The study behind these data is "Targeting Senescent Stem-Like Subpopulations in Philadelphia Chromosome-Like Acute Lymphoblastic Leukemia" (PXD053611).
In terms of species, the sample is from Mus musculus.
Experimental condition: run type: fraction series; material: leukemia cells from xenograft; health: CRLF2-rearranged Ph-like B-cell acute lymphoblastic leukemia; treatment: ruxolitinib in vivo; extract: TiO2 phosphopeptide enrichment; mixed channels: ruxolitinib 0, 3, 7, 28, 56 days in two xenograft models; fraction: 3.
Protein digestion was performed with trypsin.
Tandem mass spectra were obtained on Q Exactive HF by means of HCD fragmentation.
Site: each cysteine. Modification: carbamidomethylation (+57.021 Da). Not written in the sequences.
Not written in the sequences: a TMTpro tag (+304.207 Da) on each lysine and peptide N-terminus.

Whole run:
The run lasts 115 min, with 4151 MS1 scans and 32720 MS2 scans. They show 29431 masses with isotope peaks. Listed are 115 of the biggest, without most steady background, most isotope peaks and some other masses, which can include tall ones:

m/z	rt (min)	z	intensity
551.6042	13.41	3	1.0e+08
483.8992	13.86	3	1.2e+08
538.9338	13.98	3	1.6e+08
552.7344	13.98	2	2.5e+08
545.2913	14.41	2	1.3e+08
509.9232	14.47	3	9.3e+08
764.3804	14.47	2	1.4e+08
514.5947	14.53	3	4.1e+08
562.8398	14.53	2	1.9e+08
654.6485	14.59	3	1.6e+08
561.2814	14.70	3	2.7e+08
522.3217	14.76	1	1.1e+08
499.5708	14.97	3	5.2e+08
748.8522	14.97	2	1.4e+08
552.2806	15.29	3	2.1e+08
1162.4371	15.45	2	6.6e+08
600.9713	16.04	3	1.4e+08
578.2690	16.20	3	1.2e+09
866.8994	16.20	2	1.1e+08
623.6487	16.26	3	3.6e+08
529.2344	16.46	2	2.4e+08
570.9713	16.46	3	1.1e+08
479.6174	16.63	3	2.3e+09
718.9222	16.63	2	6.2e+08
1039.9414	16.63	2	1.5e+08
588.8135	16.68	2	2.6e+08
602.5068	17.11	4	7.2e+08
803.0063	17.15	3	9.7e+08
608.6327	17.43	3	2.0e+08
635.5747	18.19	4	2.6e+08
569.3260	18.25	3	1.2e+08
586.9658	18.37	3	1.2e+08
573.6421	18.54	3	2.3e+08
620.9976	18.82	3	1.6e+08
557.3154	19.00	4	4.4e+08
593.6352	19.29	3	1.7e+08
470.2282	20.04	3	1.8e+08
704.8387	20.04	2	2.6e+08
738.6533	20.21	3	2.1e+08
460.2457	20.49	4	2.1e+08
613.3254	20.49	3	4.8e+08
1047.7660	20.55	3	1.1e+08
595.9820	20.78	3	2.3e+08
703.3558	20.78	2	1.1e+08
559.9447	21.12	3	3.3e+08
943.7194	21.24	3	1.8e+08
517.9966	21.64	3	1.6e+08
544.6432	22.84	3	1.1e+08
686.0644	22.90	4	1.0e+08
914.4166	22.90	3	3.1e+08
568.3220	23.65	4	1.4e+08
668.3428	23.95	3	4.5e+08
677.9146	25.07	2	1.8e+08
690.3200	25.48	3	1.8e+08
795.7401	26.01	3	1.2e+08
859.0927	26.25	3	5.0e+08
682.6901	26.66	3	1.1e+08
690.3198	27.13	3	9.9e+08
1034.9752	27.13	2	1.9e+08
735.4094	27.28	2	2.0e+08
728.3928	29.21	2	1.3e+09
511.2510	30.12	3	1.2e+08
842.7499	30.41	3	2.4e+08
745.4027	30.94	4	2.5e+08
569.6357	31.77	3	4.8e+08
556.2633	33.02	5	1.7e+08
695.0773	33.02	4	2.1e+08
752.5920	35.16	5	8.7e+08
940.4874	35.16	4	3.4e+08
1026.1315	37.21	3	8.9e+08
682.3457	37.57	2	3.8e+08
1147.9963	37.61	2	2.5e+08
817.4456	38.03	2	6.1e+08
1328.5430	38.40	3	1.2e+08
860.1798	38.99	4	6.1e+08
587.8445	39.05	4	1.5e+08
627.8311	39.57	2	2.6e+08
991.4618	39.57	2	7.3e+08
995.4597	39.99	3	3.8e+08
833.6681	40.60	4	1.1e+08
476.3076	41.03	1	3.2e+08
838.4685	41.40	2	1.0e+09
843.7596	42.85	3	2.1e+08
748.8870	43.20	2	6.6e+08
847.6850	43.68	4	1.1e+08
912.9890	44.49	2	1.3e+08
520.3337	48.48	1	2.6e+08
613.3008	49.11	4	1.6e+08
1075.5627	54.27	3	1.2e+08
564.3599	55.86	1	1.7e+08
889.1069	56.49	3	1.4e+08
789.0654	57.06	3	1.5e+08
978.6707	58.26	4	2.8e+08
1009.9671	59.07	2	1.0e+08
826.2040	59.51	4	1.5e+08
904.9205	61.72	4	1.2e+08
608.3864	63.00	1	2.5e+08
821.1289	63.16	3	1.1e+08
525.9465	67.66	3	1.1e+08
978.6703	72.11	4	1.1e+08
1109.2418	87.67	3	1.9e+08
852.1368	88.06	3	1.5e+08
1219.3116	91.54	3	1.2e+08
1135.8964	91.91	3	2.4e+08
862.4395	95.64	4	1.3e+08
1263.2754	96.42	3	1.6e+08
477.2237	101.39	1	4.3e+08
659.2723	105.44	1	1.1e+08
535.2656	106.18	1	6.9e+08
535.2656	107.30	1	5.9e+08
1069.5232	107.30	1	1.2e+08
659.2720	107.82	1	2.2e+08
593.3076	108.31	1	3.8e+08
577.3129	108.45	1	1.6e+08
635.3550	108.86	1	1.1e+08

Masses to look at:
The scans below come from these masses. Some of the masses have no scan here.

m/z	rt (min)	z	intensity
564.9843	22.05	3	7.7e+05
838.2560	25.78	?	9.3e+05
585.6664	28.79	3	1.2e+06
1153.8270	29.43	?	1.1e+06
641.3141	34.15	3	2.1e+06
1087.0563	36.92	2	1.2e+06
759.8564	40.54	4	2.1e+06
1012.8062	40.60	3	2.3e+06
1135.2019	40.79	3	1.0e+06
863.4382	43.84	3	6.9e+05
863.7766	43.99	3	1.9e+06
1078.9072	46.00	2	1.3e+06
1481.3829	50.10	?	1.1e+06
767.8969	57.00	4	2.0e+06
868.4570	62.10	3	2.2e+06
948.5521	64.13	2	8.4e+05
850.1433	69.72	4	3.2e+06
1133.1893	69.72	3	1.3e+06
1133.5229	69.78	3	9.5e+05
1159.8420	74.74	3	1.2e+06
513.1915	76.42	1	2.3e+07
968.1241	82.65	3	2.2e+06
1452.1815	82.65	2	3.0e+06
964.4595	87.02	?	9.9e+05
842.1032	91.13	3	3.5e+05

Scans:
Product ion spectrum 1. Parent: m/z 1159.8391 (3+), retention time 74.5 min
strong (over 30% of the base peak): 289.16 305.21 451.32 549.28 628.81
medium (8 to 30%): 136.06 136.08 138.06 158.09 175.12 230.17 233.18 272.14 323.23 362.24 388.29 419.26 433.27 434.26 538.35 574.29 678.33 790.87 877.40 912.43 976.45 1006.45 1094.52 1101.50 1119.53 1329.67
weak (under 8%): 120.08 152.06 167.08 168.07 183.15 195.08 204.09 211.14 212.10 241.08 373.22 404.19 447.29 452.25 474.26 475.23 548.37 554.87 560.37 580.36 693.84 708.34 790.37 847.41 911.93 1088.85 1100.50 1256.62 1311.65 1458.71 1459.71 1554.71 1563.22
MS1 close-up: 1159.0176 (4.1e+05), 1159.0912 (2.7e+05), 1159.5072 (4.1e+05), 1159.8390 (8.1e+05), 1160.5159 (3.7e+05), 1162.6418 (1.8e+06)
Best hit: EDEIRGHDEGS[Phospho]S[Phospho]LEEPLIESSEVADNR isolated at M+1
Conf.: 0.99
Peaks accounted for: 289.16 is y2 | 628.81 is b8++ | 549.28 is b2 | 305.21 is tag ion | 1329.67 is y12 | 272.14 is y2-NH3 | 175.12 is y1 | 877.40 is y8 | 678.33 is b3 | 574.29 is y5 | 1006.45 is y9 | 434.26 is b1 | 1119.53 is y10 | 158.09 is y1-NH3 | 183.15 is int. PL-CO | 1256.62 is b8 | 211.14 is int. PL | 1459.71 is y13 M+1 | 1458.71 is y13 | 474.26 is b5++ | 475.23 is y4 | 1311.65 is y12-H2O | 790.37 is y7 | 404.19 is y3

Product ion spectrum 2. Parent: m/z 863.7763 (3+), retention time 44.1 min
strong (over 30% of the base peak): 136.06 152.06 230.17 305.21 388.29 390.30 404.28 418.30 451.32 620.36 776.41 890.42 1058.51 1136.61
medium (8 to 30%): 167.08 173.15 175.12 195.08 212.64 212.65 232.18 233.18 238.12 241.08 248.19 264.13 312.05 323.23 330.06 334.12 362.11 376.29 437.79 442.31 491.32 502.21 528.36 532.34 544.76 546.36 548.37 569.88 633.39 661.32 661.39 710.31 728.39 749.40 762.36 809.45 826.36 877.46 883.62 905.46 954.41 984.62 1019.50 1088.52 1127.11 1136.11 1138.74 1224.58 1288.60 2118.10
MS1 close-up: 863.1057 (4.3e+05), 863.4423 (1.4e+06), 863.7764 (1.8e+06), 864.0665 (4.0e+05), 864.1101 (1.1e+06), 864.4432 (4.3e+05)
Best hit: LNEDENS[Phospho]AEM[Oxidation]ATKK isolated at M+1
Conf.: 0.98
Peaks accounted for: 451.32 is y1 | 305.21 is tag ion | 776.41 is b4 | 418.30 is b1 | 390.30 is a1 | 661.39 is b3 | 532.34 is b2 | 905.46 is b5 | 1019.50 is b6 | 877.46 is a5 | 442.31 is y2++ | 883.62 is y2 | 1288.60 is b9-H3PO4 | 1088.52 is b7-H3PO4 | 528.36 is y4++ | 1138.74 is y5-CH4SO | 633.39 is a3

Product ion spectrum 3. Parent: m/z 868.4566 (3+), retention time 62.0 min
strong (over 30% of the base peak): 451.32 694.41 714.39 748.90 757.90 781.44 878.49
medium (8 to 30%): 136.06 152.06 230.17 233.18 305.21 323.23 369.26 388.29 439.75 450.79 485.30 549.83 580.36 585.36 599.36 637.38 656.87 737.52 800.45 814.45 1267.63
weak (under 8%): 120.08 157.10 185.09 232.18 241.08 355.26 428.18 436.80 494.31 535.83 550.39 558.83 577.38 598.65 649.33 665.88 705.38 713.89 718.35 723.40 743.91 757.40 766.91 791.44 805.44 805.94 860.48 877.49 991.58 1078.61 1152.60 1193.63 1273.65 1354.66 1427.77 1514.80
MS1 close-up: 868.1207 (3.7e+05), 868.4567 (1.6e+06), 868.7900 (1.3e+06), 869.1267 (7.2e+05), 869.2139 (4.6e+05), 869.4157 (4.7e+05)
Best hit: KYS[Phospho]EVDDSLPSGGEK
Conf.: 0.99
Peaks accounted for: 878.49 is y6 | 451.32 is y1 | 714.39 is b7-H3PO4++ | 757.90 is b8-H3PO4++ | 694.41 is y4 | 781.44 is y5 | 656.87 is b6-H3PO4++ | 549.83 is b4-H3PO4++ | 305.21 is tag ion | 637.38 is y3 | 485.30 is b3-H3PO4++ | 737.52 is b1 | 439.75 is y6++ | 450.79 is b2++ | 369.26 is b1++ | 599.36 is b5-H3PO4++ | 580.36 is y2 | 814.45 is b9-H3PO4++ | 1427.77 is b7-H3PO4 | 1078.61 is y8 | 860.48 is y6-H2O | 157.10 is int. PS-CO | 991.58 is y7 | 185.09 is int. PS | 1193.63 is y9 | 1514.80 is b8-H3PO4 | 428.18 is int. PSGGE

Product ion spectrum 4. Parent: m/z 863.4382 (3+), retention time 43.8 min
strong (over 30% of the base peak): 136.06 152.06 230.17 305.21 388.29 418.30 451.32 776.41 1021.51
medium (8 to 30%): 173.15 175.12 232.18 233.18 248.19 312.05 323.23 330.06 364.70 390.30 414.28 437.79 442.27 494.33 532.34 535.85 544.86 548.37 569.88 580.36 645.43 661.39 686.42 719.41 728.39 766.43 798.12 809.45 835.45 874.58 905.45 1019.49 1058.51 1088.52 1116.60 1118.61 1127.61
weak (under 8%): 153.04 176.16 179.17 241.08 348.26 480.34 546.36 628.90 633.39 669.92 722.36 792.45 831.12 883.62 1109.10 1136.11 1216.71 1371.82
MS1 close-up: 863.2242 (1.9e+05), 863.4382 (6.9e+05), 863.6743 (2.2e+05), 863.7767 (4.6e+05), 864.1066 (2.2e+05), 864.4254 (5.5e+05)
Best hit: LNEDENS[Phospho]AEM[Oxidation]ATKK
Conf.: 0.60
Other candidates: LNEDENSAEM[Oxidation]AT[Phospho]KK, probability 0.30
Peaks accounted for (best match): 451.32 is y1 | 305.21 is tag ion | 418.30 is b1 | 776.41 is b4 | 390.30 is a1 | 661.39 is b3 | 532.34 is b2 | 1019.49 is b6 | 905.45 is b5 | 1088.52 is b7-H3PO4 | 883.62 is y2 | 633.39 is a3

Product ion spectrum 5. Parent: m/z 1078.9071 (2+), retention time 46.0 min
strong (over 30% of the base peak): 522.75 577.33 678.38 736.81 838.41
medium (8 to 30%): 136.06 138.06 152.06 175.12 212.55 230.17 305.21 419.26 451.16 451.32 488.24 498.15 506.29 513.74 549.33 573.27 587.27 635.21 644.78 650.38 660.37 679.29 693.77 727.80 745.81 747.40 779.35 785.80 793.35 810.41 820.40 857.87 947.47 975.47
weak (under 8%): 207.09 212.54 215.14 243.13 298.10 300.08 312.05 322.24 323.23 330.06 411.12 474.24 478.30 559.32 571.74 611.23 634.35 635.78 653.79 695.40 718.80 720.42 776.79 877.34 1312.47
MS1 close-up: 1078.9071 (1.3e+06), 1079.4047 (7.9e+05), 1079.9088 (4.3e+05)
Best hit: NSATCHS[Phospho]EDS[Phospho]DLEID
Conf.: 0.99
Peaks accounted for: 838.41 is b5 | 577.33 is b3 | 678.38 is b4 | 522.75 is b7-H3PO4++ | 419.26 is b1 | 644.78 is b9-H3PO4++ | 506.29 is b2 | 785.80 is b11-H3PO4++ | 587.27 is b8-H3PO4++ | 810.41 is a5 | 975.47 is b6 | 660.37 is b4-H2O | 305.21 is tag ion | 820.40 is b5-H2O | 549.33 is a3 | 947.47 is a6 | 650.38 is a4 | 693.77 is b9++ | 478.30 is a2 | 559.32 is b3-H2O | 571.74 is b7++

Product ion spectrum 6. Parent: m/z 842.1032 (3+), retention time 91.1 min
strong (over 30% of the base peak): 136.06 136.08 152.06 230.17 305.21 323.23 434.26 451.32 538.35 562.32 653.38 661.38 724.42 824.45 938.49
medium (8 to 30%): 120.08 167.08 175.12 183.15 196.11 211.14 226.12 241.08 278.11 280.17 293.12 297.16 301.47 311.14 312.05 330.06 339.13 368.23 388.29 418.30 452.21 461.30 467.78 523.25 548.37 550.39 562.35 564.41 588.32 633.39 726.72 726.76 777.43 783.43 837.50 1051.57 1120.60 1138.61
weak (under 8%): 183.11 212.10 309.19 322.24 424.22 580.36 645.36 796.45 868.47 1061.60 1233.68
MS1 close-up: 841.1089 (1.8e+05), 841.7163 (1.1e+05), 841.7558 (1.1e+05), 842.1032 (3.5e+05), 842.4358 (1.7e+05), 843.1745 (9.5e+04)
Best hit: EQVYNISINGS[Phospho]PLADSK isolated at M+1
Conf.: 0.75
Other candidates: EQVYNIS[Phospho]IN[Deamidated]GSPLADSK, probability 0.20
Peaks accounted for (best match): 661.38 is b3 | 451.32 is y1 | 538.35 is y2 | 653.38 is y3 | 724.42 is y4 | 562.32 is b2 | 938.49 is b5 | 136.08 is immonium Y | 305.21 is tag ion | 824.45 is b4 | 434.26 is b1 | 278.11 is int. YN | 183.15 is int. PL-CO | 1120.60 is b7-H2O | 633.39 is a3 | 1051.57 is b6 | 211.14 is int. PL | 467.78 is y6++ | 1138.61 is b7 | 837.50 is y5 | 1233.68 is b8-H2O | 796.45 is a4

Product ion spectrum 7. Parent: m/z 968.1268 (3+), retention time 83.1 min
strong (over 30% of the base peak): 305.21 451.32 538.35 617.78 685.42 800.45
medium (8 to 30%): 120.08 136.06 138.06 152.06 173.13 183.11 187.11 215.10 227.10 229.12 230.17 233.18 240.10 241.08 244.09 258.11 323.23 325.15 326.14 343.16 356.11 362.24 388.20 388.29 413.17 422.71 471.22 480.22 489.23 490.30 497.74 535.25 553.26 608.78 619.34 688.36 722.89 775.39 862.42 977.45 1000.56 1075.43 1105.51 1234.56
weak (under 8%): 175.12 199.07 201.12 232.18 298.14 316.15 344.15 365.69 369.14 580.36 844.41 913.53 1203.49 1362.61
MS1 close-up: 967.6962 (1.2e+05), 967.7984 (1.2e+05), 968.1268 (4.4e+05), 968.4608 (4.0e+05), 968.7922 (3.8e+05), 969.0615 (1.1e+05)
Best hit: GQES[Phospho]SSDQEQVDVESIDFSK
Conf.: 0.65
Other candidates: GQESS[Phospho]SDQEQVDVESIDFSK, probability 0.30
Peaks accounted for (best match): 451.32 is y1 | 538.35 is y2 | 800.45 is y4 | 685.42 is y3 | 305.21 is tag ion | 490.30 is b2 | 977.45 is b7-H3PO4 | 240.10 is int. QE-H2O | 775.39 is b5-H3PO4 | 187.11 is int. VD-CO | 619.34 is b3 | 362.24 is b1 | 120.08 is immonium F | 1105.51 is b8-H3PO4 | 1234.56 is b9-H3PO4 | 258.11 is int. QE | 183.11 is int. SI-H2O | 688.36 is b4-H3PO4 | 1000.56 is y6 | 215.10 is int. VD | 862.42 is b6-H3PO4 | 326.14 is int. DVE-H2O | 244.09 is int. DQ | 343.16 is int. QVD | 229.12 is int. VE | 1075.43 is b7 | 173.13 is int. SI-CO | 316.15 is int. VES | 913.53 is y5 | 201.12 is int. SI | 344.15 is int. DVE | 298.14 is int. VES-H2O | 1362.61 is b10-H3PO4 | 1203.49 is b8

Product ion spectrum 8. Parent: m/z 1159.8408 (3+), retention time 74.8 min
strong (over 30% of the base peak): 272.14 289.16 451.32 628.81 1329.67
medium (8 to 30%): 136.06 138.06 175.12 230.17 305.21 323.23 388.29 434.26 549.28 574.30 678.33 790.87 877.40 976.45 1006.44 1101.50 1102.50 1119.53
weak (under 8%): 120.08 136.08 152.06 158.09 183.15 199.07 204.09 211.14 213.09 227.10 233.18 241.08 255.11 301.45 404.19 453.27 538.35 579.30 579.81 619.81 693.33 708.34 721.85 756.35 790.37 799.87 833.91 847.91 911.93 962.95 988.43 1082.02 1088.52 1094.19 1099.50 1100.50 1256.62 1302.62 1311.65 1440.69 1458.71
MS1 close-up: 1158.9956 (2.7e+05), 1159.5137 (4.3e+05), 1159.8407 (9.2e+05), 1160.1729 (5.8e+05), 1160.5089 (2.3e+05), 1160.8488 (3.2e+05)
Best hit: EDEIRGHDEGS[Phospho]S[Phospho]LEEPLIESSEVADNR isolated at M+1
Conf.: 0.99
Peaks accounted for: 289.16 is y2 | 628.81 is b8++ | 1329.67 is y12 | 272.14 is y2-NH3 | 549.28 is b2 | 877.40 is y8 | 305.21 is tag ion | 175.12 is y1 | 678.33 is b3 | 1006.44 is y9 | 434.26 is b1 | 574.30 is y5 | 1102.50 is y10-NH3 | 1119.53 is y10 | 1256.62 is b8 | 721.85 is b10++ | 693.33 is b9++ | 756.35 is b11-H3PO4++ | 158.09 is y1-NH3 | 211.14 is int. PL | 183.15 is int. PL-CO | 1458.71 is y13 | 1311.65 is y12-H2O | 988.43 is y9-H2O | 619.81 is b8-H2O++ | 453.27 is int. EPLI | 1440.69 is y13-H2O | 404.19 is y3 | 227.10 is int. EP | 790.37 is y7

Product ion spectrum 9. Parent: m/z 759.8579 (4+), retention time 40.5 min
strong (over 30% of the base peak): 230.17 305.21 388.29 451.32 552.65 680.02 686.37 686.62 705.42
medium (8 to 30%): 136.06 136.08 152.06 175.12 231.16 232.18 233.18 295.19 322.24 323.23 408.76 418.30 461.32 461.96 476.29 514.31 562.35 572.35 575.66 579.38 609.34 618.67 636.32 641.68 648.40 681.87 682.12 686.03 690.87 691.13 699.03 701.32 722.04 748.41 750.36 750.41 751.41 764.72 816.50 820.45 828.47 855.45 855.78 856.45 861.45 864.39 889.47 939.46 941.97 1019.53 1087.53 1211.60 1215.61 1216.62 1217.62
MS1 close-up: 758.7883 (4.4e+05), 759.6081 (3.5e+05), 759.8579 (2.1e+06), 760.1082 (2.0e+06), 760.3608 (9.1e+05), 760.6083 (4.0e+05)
Best hit: RQINYKEDS[Phospho]ES[Phospho]DGS[Phospho]QK
Conf.: 0.90
Peaks accounted for: 451.32 is y1 | 705.42 is y4-H3PO4 | 552.65 is b8+++ | 305.21 is tag ion | 686.62 is y11+++ | 562.35 is y2-NH3 | 579.38 is y2 | 514.31 is b7+++ | 648.40 is y3-H3PO4 | 828.47 is b8++ | 231.16 is b1++ | 408.76 is b4++ | 461.32 is b1 | 820.45 is y5-H3PO4 | 572.35 is b2-NH3 | 136.08 is immonium Y | 295.19 is b2++ | 816.50 is b4

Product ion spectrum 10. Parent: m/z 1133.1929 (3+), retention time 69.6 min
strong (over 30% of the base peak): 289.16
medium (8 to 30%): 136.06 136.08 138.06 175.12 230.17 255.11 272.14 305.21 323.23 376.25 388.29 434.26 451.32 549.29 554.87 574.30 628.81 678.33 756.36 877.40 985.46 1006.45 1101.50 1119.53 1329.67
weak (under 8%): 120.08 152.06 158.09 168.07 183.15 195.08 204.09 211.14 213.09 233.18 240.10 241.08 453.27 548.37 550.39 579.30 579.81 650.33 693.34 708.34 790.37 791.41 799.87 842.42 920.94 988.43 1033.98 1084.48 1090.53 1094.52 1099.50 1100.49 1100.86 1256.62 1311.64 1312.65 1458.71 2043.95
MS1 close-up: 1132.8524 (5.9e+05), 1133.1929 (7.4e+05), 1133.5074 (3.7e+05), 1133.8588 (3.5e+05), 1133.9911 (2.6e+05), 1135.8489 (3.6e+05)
Best hit: EDEIRGHDEGS[Phospho]SLEEPLIESSEVADNR isolated at M+1
Conf.: 0.90
Other candidates: EDEIRGHDEGSS[Phospho]LEEPLIESSEVADNR isolated at M+1, probability 0.10
Peaks accounted for (best match): 289.16 is y2 | 628.81 is b8++ | 1329.67 is y12 | 272.14 is y2-NH3 | 549.29 is b2 | 175.12 is y1 | 877.40 is y8 | 305.21 is tag ion | 678.33 is b3 | 1006.45 is y9 | 1119.53 is y10 | 756.36 is b11-H3PO4++ | 574.30 is y5 | 985.46 is b15-H3PO4++ | 434.26 is b1 | 211.14 is int. PL | 183.15 is int. PL-CO | 799.87 is b12-H3PO4++ | 158.09 is y1-NH3 | 1458.71 is y13 | 920.94 is b14-H3PO4++ | 1090.53 is b17-H3PO4++ | 693.34 is b9++ | 1256.62 is b8 | 790.37 is y7 | 988.43 is y9-H2O | 1033.98 is b16-H3PO4++ | 453.27 is int. EPLI | 650.33 is a3 | 842.42 is y15-NH3++ | 791.41 is b4

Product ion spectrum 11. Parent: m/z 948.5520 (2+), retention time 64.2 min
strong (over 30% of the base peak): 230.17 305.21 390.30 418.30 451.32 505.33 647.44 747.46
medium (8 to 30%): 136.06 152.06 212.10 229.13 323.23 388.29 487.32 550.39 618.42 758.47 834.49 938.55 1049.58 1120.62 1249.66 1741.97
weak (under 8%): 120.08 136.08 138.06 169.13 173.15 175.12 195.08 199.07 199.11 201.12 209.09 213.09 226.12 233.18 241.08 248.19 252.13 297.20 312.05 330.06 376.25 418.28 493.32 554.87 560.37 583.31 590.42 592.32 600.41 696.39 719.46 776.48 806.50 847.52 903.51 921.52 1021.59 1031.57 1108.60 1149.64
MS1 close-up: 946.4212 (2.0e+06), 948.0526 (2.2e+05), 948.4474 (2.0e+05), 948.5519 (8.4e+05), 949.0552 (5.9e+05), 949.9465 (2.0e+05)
Best hit: ISLESSQAEPVK
Conf.: 0.99
Peaks accounted for: 451.32 is y1 | 647.44 is y3 | 418.30 is b1 | 305.21 is tag ion | 390.30 is a1 | 747.46 is b4 | 505.33 is b2 | 1249.66 is b9 | 618.42 is b3 | 1049.58 is b7 | 1120.62 is b8 | 834.49 is b5 | 758.47 is y4-H2O | 550.39 is y2 | 487.32 is b2-H2O | 776.48 is y4 | 600.41 is b3-H2O | 1031.57 is b7-H2O | 696.39 is y10++ | 847.52 is y5 | 921.52 is b6 | 903.51 is b6-H2O | 719.46 is a4 | 590.42 is a3 | 1149.64 is y8 | 806.50 is a5 | 1021.59 is a7 | 201.12 is int. SL

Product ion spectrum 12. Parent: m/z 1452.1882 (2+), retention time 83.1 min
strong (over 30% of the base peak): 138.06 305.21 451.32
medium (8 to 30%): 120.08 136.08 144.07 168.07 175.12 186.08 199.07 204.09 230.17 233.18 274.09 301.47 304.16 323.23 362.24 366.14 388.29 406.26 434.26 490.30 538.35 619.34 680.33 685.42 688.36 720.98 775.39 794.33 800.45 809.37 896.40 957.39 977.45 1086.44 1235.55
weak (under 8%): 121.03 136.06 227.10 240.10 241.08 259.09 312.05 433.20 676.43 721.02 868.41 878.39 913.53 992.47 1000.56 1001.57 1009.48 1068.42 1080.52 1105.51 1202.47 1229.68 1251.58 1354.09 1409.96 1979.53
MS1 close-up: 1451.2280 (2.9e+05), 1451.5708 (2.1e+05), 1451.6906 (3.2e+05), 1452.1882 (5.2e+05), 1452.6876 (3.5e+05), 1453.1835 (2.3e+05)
Best hit: GQES[Phospho]SSDQEQVDVESIDFSK isolated at M+1
Conf.: 0.50
Other candidates: GQESS[Phospho]SDQEQVDVESIDFSK isolated at M+1, probability 0.25; GQESSS[Phospho]DQEQVDVESIDFSK isolated at M+1, probability 0.20
Peaks accounted for (best match): 451.32 is y1 | 305.21 is tag ion | 685.42 is y3 | 120.08 is immonium F | 800.45 is y4 | 538.35 is y2 | 490.30 is b2 | 619.34 is b3 | 688.36 is b4-H3PO4 | 362.24 is b1 | 977.45 is b7-H3PO4 | 775.39 is b5-H3PO4 | 1001.57 is y6 M+1 | 1105.51 is b8-H3PO4 | 1000.56 is y6 | 913.53 is y5

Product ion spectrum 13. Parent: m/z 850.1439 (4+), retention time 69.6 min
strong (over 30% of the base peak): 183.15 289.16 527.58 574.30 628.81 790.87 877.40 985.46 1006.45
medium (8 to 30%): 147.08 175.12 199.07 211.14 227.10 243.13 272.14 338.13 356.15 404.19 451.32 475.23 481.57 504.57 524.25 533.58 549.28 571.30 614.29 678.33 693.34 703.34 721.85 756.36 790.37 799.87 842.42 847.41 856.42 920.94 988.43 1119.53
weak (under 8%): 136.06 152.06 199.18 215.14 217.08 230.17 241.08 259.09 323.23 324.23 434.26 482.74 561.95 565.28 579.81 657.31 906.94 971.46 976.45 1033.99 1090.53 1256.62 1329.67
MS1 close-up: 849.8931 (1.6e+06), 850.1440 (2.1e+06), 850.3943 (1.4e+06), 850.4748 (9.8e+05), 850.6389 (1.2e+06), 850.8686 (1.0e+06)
Best hit: EDEIRGHDEGS[Phospho]SLEEPLIESSEVADNR isolated at M+1
Conf.: 0.80
Other candidates: EDEIRGHDEGSS[Phospho]LEEPLIESSEVADNR isolated at M+1, probability 0.15
Peaks accounted for (best match): 289.16 is y2 | 628.81 is b8++ | 877.40 is y8 | 183.15 is int. PL-CO | 985.46 is b15-H3PO4++ | 1006.45 is y9 | 574.30 is y5 | 211.14 is int. PL | 790.37 is y7 | 799.87 is b12-H3PO4++ | 475.23 is y4 | 920.94 is b14-H3PO4++ | 272.14 is y2-NH3 | 549.28 is b2 | 856.42 is b13-H3PO4++ | 1119.53 is y10 | 678.33 is b3 | 693.34 is b9++ | 227.10 is int. EP | 175.12 is y1 | 756.36 is b11-H3PO4++ | 703.34 is y6 | 338.13 is int. EEP-H2O | 404.19 is y3 | 721.85 is b10++ | 356.15 is int. EEP | 481.57 is b10+++ | 243.13 is int. EI | 571.30 is b7++ | 988.43 is y26+++ | 199.07 is int. ES-H2O | 241.08 is int. EE-H2O | 215.14 is int. EI-CO | 434.26 is b1 | 324.23 is int. PLI | 1256.62 is b8 | 259.09 is int. EE | 1329.67 is y12 | 217.08 is int. ES | 1033.99 is b16-H3PO4++ | 1090.53 is b17-H3PO4++

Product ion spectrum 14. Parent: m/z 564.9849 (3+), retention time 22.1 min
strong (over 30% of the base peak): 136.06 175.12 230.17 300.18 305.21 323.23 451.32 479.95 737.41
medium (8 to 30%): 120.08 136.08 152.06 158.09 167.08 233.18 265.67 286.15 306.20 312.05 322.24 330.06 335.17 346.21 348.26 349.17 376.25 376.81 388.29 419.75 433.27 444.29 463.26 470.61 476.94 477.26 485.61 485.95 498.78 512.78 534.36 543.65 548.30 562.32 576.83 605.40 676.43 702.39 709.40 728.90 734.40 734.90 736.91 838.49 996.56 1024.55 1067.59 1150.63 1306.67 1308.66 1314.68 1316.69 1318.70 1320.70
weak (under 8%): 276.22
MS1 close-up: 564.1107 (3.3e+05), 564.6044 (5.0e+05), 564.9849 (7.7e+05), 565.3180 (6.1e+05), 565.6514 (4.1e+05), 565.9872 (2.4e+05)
Best hit: RSGNFSAAM[Oxidation]K
Conf.: 0.90
Peaks accounted for: 451.32 is y1 | 305.21 is tag ion | 534.36 is y2-CH4SO | 543.65 is precursor-CH4SO+++ | 120.08 is immonium F | 477.26 is b6++ | 512.78 is b7++ | 548.30 is b8++ | 702.39 is b4-NH3 | 605.40 is y3-CH4SO | 996.56 is a7 | 265.67 is b2-H2O++ | 676.43 is y4-CH4SO | 1024.55 is b7

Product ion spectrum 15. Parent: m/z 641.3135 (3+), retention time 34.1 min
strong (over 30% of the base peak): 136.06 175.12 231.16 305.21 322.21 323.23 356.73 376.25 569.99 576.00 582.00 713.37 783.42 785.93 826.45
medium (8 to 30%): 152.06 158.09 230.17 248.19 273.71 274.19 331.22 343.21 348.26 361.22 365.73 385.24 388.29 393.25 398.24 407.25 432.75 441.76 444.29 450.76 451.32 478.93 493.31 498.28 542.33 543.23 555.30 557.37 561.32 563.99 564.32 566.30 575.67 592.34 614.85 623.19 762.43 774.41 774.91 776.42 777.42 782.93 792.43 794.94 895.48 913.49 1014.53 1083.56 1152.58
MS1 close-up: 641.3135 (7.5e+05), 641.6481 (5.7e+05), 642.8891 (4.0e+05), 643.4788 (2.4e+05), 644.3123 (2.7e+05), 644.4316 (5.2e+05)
Best hit: RLS[Phospho]S[Phospho]TSLASGHSVR
Conf.: 0.60
Other candidates: RLS[Phospho]ST[Phospho]SLASGHSVR, probability 0.30; RLS[Phospho]STS[Phospho]LASGHSVR, probability 0.05
Peaks accounted for (best match): 175.12 is y1 | 322.21 is b3-H3PO4++ | 713.37 is y7 | 305.21 is tag ion | 231.16 is b1++ | 826.45 is y8 | 913.49 is y9 | 343.21 is y3-H2O | 1014.53 is y10 | 555.30 is y5 | 158.09 is y1-NH3 | 1083.56 is y11-H3PO4 | 498.28 is y4 | 274.19 is y2 | 361.22 is y3 | 895.48 is y9-H2O | 557.37 is b2-NH3

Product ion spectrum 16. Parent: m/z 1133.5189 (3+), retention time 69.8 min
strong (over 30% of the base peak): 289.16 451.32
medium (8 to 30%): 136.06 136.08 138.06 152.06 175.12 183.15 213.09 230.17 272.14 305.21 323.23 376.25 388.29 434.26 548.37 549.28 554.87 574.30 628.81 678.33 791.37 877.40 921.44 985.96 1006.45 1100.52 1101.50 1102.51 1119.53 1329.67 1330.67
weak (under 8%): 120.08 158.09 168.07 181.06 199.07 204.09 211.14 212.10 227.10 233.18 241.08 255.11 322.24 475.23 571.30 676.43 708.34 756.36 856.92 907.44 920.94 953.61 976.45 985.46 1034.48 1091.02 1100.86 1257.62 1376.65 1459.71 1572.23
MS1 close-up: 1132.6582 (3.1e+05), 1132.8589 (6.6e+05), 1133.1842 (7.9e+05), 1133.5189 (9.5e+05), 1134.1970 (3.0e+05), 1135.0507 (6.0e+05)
Best hit: EDEIRGHDEGS[Phospho]SLEEPLIESSEVADNR isolated at M+2
Conf.: 0.95
Other candidates: EDEIRGHDEGSS[Phospho]LEEPLIESSEVADNR isolated at M+2, probability 0.05
Peaks accounted for (best match): 289.16 is y2 | 272.14 is y2-NH3 | 549.28 is b2 | 175.12 is y1 | 628.81 is b8++ | 1330.67 is y12 M+1 | 305.21 is tag ion | 1329.67 is y12 | 678.33 is b3 | 877.40 is y8 | 434.26 is b1 | 921.44 is b14-H3PO4++ M+1 | 985.96 is b15-H3PO4++ M+1 | 574.30 is y5 | 1102.51 is y10-NH3 | 1006.45 is y9 | 183.15 is int. PL-CO | 1119.53 is y10 | 158.09 is y1-NH3 | 756.36 is b11-H3PO4++ | 920.94 is b14-H3PO4++ | 211.14 is int. PL | 571.30 is b7++ | 475.23 is y4 | 227.10 is int. EP | 985.46 is b15-H3PO4++

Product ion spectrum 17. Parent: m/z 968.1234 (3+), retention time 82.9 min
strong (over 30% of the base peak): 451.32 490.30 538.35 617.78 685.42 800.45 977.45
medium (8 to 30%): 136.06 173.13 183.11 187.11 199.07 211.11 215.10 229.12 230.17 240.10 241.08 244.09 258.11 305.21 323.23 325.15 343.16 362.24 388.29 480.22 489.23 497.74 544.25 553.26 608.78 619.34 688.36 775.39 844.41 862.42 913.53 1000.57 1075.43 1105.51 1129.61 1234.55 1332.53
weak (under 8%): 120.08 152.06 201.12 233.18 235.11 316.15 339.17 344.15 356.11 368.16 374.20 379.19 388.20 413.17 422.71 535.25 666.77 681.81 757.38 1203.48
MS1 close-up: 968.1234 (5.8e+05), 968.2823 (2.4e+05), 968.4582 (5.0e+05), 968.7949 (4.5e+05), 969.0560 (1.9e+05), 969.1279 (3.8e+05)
Best hit: GQES[Phospho]SSDQEQVDVESIDFSK
Conf.: 0.65
Other candidates: GQESS[Phospho]SDQEQVDVESIDFSK, probability 0.25
Peaks accounted for (best match): 538.35 is y2 | 451.32 is y1 | 800.45 is y4 | 685.42 is y3 | 490.30 is b2 | 977.45 is b7-H3PO4 | 775.39 is b5-H3PO4 | 305.21 is tag ion | 240.10 is int. QE-H2O | 187.11 is int. VD-CO | 619.34 is b3 | 1105.51 is b8-H3PO4 | 258.11 is int. QE | 862.42 is b6-H3PO4 | 215.10 is int. VD | 1234.55 is b9-H3PO4 | 362.24 is b1 | 688.36 is b4-H3PO4 | 1000.57 is y6 | 229.12 is int. VE | 343.16 is int. QVD | 1075.43 is b7 | 244.09 is int. DQ | 913.53 is y5 | 173.13 is int. SI-CO | 1332.53 is b9 | 183.11 is int. SI-H2O | 211.11 is int. VE-H2O | 1129.61 is y7 | 316.15 is int. VES | 1203.48 is b8 | 120.08 is immonium F | 201.12 is int. SI | 344.15 is int. DVE | 235.11 is int. FS

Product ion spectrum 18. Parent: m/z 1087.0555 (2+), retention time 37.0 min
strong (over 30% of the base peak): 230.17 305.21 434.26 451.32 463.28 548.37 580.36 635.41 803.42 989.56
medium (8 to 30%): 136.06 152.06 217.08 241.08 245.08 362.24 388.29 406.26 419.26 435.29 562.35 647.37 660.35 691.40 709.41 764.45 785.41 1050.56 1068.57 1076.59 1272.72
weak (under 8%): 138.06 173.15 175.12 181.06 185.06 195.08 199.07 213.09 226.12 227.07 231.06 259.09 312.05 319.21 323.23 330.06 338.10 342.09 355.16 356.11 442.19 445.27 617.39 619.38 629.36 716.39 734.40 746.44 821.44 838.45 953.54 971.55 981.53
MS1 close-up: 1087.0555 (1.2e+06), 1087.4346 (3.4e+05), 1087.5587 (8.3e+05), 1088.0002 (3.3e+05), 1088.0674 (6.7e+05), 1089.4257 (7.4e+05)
Best hit: GTPSSS[Phospho]PVSPQESPK
Conf.: 0.95
Peaks accounted for: 548.37 is y2 | 451.32 is y1 | 463.28 is b2 | 803.42 is b6-H3PO4 | 989.56 is y6 | 635.41 is y3 | 305.21 is tag ion | 362.24 is b1 | 647.37 is b4 | 435.29 is a2 | 1076.59 is y7 | 217.08 is int. ES | 764.45 is y4 | 1272.72 is y9 | 226.12 is int. PQ | 445.27 is b2-H2O | 199.07 is int. ES-H2O | 746.44 is y4-H2O | 971.55 is y6-H2O | 617.39 is y3-H2O | 442.19 is int. SPQE | 619.38 is a4 | 355.16 is int. PQE | 716.39 is b5-H2O | 734.40 is b5 | 629.36 is b4-H2O

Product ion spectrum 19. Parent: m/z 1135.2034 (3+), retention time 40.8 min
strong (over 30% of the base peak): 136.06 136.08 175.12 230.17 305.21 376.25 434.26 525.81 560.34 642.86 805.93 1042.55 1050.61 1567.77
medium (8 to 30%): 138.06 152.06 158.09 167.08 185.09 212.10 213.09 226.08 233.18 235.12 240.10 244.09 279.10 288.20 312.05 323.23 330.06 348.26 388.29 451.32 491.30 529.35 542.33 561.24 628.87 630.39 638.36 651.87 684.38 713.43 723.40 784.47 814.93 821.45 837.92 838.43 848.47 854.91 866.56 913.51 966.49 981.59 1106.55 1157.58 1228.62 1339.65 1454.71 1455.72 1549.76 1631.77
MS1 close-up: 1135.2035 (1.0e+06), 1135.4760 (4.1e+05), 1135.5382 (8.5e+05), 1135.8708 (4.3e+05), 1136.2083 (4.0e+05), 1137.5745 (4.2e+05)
Best hit: EKDS[Phospho]PHM[Oxidation]QDPNQADEEAM[Oxidation]TQIIR
Conf.: 0.99
Peaks accounted for: 1567.77 is y14-CH4SO | 1042.55 is y9-CH4SO | 1050.61 is b4-H3PO4 | 175.12 is y1 | 305.21 is tag ion | 525.81 is b4-H3PO4++ | 642.86 is b6-H3PO4++ | 434.26 is b1 | 981.59 is b3 | 784.47 is y7-CH4SO | 491.30 is b3++ | 1228.62 is b5-NH3 | 529.35 is y4 | 1631.77 is y14 | 913.51 is y8-CH4SO | 1157.58 is y10-CH4SO | 288.20 is y2 | 630.39 is y5 | 158.09 is y1-NH3 | 713.43 is y6-CH4SO | 1106.55 is y9 | 848.47 is y7 | 866.56 is b2 | 837.92 is b9-H3PO4++

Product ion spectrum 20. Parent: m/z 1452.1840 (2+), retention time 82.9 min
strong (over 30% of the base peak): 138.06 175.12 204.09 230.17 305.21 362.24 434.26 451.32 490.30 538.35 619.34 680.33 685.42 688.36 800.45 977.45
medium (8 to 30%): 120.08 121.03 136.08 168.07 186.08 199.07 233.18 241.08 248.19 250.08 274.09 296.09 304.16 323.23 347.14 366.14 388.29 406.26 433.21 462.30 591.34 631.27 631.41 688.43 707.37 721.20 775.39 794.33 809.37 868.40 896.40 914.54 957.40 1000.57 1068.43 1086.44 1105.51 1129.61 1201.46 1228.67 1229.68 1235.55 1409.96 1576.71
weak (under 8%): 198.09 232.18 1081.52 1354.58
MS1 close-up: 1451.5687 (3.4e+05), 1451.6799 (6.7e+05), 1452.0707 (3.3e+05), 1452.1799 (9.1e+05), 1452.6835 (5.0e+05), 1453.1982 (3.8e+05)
Best hit: GQES[Phospho]SSDQEQVDVESIDFSK isolated at M+1
Conf.: 0.55
Other candidates: GQESS[Phospho]SDQEQVDVESIDFSK isolated at M+1, probability 0.20; GQESSS[Phospho]DQEQVDVESIDFSK isolated at M+1, probability 0.20
Peaks accounted for (best match): 451.32 is y1 | 685.42 is y3 | 977.45 is b7-H3PO4 | 305.21 is tag ion | 538.35 is y2 | 800.45 is y4 | 362.24 is b1 | 490.30 is b2 | 688.36 is b4-H3PO4 | 619.34 is b3 | 1000.57 is y6 | 120.08 is immonium F | 591.34 is a3 | 775.39 is b5-H3PO4 | 1229.68 is y8 M+1 | 1105.51 is b8-H3PO4 | 1129.61 is y7 | 1576.71 is b12-H3PO4 | 1228.67 is y8 | 462.30 is a2

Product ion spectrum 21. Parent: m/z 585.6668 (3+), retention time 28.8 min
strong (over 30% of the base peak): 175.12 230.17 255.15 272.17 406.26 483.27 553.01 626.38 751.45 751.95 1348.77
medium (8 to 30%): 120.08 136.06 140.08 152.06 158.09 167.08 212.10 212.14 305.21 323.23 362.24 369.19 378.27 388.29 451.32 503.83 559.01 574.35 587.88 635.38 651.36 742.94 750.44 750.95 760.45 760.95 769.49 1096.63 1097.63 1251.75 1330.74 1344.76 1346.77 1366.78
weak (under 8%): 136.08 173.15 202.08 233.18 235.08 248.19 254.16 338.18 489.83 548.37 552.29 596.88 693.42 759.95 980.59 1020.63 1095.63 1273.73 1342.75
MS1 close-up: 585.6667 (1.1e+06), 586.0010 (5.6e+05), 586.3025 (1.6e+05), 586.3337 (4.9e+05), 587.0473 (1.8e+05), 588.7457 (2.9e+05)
Best hit: TPAKVS[Phospho]PNPR
Conf.: 0.99
Peaks accounted for: 483.27 is y4 | 272.17 is y2 | 406.26 is b1 | 553.01 is precursor-H3PO4+++ | 175.12 is y1 | 255.15 is y2-NH3 | 626.38 is y9-H3PO4++ | 305.21 is tag ion | 503.83 is b4++ | 587.88 is b6-H3PO4++ | 1251.75 is y9-H3PO4 | 158.09 is y1-NH3 | 369.19 is y3-NH3 | 212.10 is int. PN | 378.27 is a1 | 574.35 is b3 | 651.36 is y6-H3PO4 | 693.42 is b8-H3PO4++ | 552.29 is y5-H3PO4 | 254.16 is y2-H2O

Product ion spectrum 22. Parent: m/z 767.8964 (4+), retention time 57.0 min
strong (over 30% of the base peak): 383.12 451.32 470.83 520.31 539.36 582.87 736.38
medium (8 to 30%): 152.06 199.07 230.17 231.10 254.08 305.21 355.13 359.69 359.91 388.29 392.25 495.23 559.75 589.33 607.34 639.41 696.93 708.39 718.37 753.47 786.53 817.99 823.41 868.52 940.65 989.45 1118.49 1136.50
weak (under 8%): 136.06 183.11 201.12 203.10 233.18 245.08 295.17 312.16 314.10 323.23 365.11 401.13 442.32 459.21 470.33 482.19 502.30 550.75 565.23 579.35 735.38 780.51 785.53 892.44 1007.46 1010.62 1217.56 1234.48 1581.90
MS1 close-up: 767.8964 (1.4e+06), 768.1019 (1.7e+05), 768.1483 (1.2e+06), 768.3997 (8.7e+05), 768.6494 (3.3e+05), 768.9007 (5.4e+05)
Best hit: SQSESS[Phospho]DEVTELDLSHGKK
Conf.: 0.95
Peaks accounted for: 736.38 is b4 | 470.83 is y3++ | 520.31 is b2 | 539.36 is y4++ | 582.87 is y5++ | 451.32 is y1 | 607.34 is b3 | 639.41 is y6++ | 696.93 is y7++ | 753.47 is y8++ | 868.52 is y10++ | 305.21 is tag ion | 392.25 is b1 | 589.33 is b3-H2O | 231.10 is int. TE | 718.37 is b4-H2O | 708.39 is a4 | 940.65 is y3 | 823.41 is b5 | 817.99 is y9++ | 359.91 is y4+++ | 1136.50 is b8-H3PO4 | 1007.46 is b7-H3PO4 | 579.35 is y10+++ | 201.12 is int. VT | 203.10 is int. TE-CO | 183.11 is int. VT-H2O | 459.21 is int. EVTE | 1234.48 is b8 | 502.30 is b2-H2O | 245.08 is int. DE | 892.44 is b6-H3PO4 | 442.32 is y2++

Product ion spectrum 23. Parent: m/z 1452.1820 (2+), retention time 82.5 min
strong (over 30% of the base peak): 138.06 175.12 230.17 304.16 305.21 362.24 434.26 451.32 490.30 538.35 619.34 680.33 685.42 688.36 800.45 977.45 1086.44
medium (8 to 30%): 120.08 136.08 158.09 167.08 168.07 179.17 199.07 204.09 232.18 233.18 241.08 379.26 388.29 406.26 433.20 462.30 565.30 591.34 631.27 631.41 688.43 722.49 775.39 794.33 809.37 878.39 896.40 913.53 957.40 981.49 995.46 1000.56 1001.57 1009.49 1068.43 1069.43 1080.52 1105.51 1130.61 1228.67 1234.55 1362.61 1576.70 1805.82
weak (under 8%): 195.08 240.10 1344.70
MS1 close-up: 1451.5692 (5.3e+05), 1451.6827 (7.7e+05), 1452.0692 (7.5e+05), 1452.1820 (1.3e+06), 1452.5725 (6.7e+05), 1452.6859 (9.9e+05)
Best hit: GQES[Phospho]SSDQEQVDVESIDFSK isolated at M+1
Conf.: 0.50
Other candidates: GQESSS[Phospho]DQEQVDVESIDFSK isolated at M+1, probability 0.25; GQESS[Phospho]SDQEQVDVESIDFSK isolated at M+1, probability 0.20
Peaks accounted for (best match): 451.32 is y1 | 685.42 is y3 | 538.35 is y2 | 305.21 is tag ion | 362.24 is b1 | 800.45 is y4 | 490.30 is b2 | 977.45 is b7-H3PO4 | 619.34 is b3 | 688.36 is b4-H3PO4 | 120.08 is immonium F | 1001.57 is y6 M+1 | 591.34 is a3 | 1362.61 is b10-H3PO4 | 1000.56 is y6 | 1234.55 is b9-H3PO4 | 1228.67 is y8 | 1105.51 is b8-H3PO4 | 462.30 is a2 | 1576.70 is b12-H3PO4 | 775.39 is b5-H3PO4 | 913.53 is y5

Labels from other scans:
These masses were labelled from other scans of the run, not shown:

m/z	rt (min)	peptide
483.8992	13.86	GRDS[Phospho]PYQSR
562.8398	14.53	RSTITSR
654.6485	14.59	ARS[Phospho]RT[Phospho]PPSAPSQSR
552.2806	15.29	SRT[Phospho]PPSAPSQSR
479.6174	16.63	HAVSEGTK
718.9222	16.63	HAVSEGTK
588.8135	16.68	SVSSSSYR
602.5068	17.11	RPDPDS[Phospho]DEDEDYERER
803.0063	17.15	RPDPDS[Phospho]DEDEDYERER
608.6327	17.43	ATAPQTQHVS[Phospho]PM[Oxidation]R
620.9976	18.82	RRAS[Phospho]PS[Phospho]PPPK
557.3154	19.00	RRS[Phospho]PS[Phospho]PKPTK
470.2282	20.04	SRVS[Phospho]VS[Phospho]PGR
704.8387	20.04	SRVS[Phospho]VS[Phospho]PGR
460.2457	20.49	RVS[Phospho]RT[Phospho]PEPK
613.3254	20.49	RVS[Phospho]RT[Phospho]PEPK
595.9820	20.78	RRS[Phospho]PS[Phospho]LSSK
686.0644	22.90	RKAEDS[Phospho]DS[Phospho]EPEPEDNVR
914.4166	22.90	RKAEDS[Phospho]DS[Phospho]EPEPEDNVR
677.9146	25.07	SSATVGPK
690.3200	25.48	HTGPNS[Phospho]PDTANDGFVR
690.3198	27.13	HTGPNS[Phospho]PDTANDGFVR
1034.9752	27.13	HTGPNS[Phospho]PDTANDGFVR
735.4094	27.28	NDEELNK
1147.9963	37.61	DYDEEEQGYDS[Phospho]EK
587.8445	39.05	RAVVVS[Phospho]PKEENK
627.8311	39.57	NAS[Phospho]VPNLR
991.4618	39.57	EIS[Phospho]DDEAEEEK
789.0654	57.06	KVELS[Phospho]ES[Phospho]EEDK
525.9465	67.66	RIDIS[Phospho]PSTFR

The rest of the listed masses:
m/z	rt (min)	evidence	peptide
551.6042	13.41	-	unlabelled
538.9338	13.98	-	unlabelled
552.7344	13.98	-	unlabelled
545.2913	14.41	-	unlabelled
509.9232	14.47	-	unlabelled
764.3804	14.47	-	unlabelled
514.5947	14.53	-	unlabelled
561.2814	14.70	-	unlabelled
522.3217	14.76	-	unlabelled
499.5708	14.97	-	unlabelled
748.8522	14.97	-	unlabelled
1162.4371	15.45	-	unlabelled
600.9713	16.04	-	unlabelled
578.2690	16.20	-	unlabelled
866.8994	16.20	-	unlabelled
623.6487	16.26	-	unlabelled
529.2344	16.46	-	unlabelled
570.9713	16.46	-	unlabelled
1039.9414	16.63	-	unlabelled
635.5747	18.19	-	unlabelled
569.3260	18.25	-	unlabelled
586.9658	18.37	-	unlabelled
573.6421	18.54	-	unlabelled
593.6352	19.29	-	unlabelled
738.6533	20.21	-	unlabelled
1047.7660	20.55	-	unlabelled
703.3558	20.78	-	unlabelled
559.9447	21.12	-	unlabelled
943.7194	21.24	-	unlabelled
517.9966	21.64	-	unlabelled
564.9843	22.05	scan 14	RSGNFSAAM[Oxidation]K
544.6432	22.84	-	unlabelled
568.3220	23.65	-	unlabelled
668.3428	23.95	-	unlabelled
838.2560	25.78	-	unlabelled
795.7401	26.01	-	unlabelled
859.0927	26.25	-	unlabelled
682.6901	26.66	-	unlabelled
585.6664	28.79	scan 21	TPAKVS[Phospho]PNPR
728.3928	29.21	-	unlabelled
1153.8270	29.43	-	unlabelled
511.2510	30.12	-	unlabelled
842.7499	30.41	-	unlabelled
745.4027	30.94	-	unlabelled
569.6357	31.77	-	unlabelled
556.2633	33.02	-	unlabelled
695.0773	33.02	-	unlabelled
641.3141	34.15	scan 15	RLS[Phospho]S[Phospho]TSLASGHSVR (site uncertain)
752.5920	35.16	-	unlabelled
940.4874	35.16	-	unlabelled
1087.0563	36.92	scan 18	GTPSSS[Phospho]PVSPQESPK
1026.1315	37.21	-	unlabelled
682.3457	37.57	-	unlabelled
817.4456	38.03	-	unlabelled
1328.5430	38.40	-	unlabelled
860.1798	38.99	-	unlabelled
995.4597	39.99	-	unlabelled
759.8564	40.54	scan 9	RQINYKEDS[Phospho]ES[Phospho]DGS[Phospho]QK
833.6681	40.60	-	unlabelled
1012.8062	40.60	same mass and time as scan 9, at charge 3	RQINYKEDS[Phospho]ES[Phospho]DGS[Phospho]QK
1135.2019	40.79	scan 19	EKDS[Phospho]PHM[Oxidation]QDPNQADEEAM[Oxidation]TQIIR
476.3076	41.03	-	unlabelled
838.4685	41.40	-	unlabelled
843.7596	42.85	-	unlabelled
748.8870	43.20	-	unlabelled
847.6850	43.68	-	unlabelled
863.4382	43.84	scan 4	LNEDENS[Phospho]AEM[Oxidation]ATKK (site uncertain)
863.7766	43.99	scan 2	LNEDENS[Phospho]AEM[Oxidation]ATKK isolated at M+1
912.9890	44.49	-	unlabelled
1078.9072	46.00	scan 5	NSATCHS[Phospho]EDS[Phospho]DLEID
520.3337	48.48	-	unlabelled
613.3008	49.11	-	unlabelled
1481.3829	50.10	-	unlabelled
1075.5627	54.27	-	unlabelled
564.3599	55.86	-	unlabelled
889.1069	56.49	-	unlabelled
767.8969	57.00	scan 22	SQSESS[Phospho]DEVTELDLSHGKK
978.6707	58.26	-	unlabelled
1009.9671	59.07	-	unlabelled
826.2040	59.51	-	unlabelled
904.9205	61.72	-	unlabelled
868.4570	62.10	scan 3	KYS[Phospho]EVDDSLPSGGEK
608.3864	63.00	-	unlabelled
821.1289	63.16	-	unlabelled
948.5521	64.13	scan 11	ISLESSQAEPVK
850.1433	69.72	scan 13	EDEIRGHDEGS[Phospho]SLEEPLIESSEVADNR isolated at M+1 (site uncertain)
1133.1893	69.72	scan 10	EDEIRGHDEGS[Phospho]SLEEPLIESSEVADNR isolated at M+1 (site uncertain)
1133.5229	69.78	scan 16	EDEIRGHDEGS[Phospho]SLEEPLIESSEVADNR isolated at M+2 (site uncertain)
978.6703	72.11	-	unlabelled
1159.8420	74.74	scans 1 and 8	EDEIRGHDEGS[Phospho]S[Phospho]LEEPLIESSEVADNR isolated at M+1
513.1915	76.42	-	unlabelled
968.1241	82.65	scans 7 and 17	GQES[Phospho]SSDQEQVDVESIDFSK (site uncertain)
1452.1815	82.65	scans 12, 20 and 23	GQES[Phospho]SSDQEQVDVESIDFSK isolated at M+1 (site uncertain)
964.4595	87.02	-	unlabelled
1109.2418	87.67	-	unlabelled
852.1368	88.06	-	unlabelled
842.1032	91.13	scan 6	EQVYNISINGS[Phospho]PLADSK isolated at M+1 (modification uncertain)
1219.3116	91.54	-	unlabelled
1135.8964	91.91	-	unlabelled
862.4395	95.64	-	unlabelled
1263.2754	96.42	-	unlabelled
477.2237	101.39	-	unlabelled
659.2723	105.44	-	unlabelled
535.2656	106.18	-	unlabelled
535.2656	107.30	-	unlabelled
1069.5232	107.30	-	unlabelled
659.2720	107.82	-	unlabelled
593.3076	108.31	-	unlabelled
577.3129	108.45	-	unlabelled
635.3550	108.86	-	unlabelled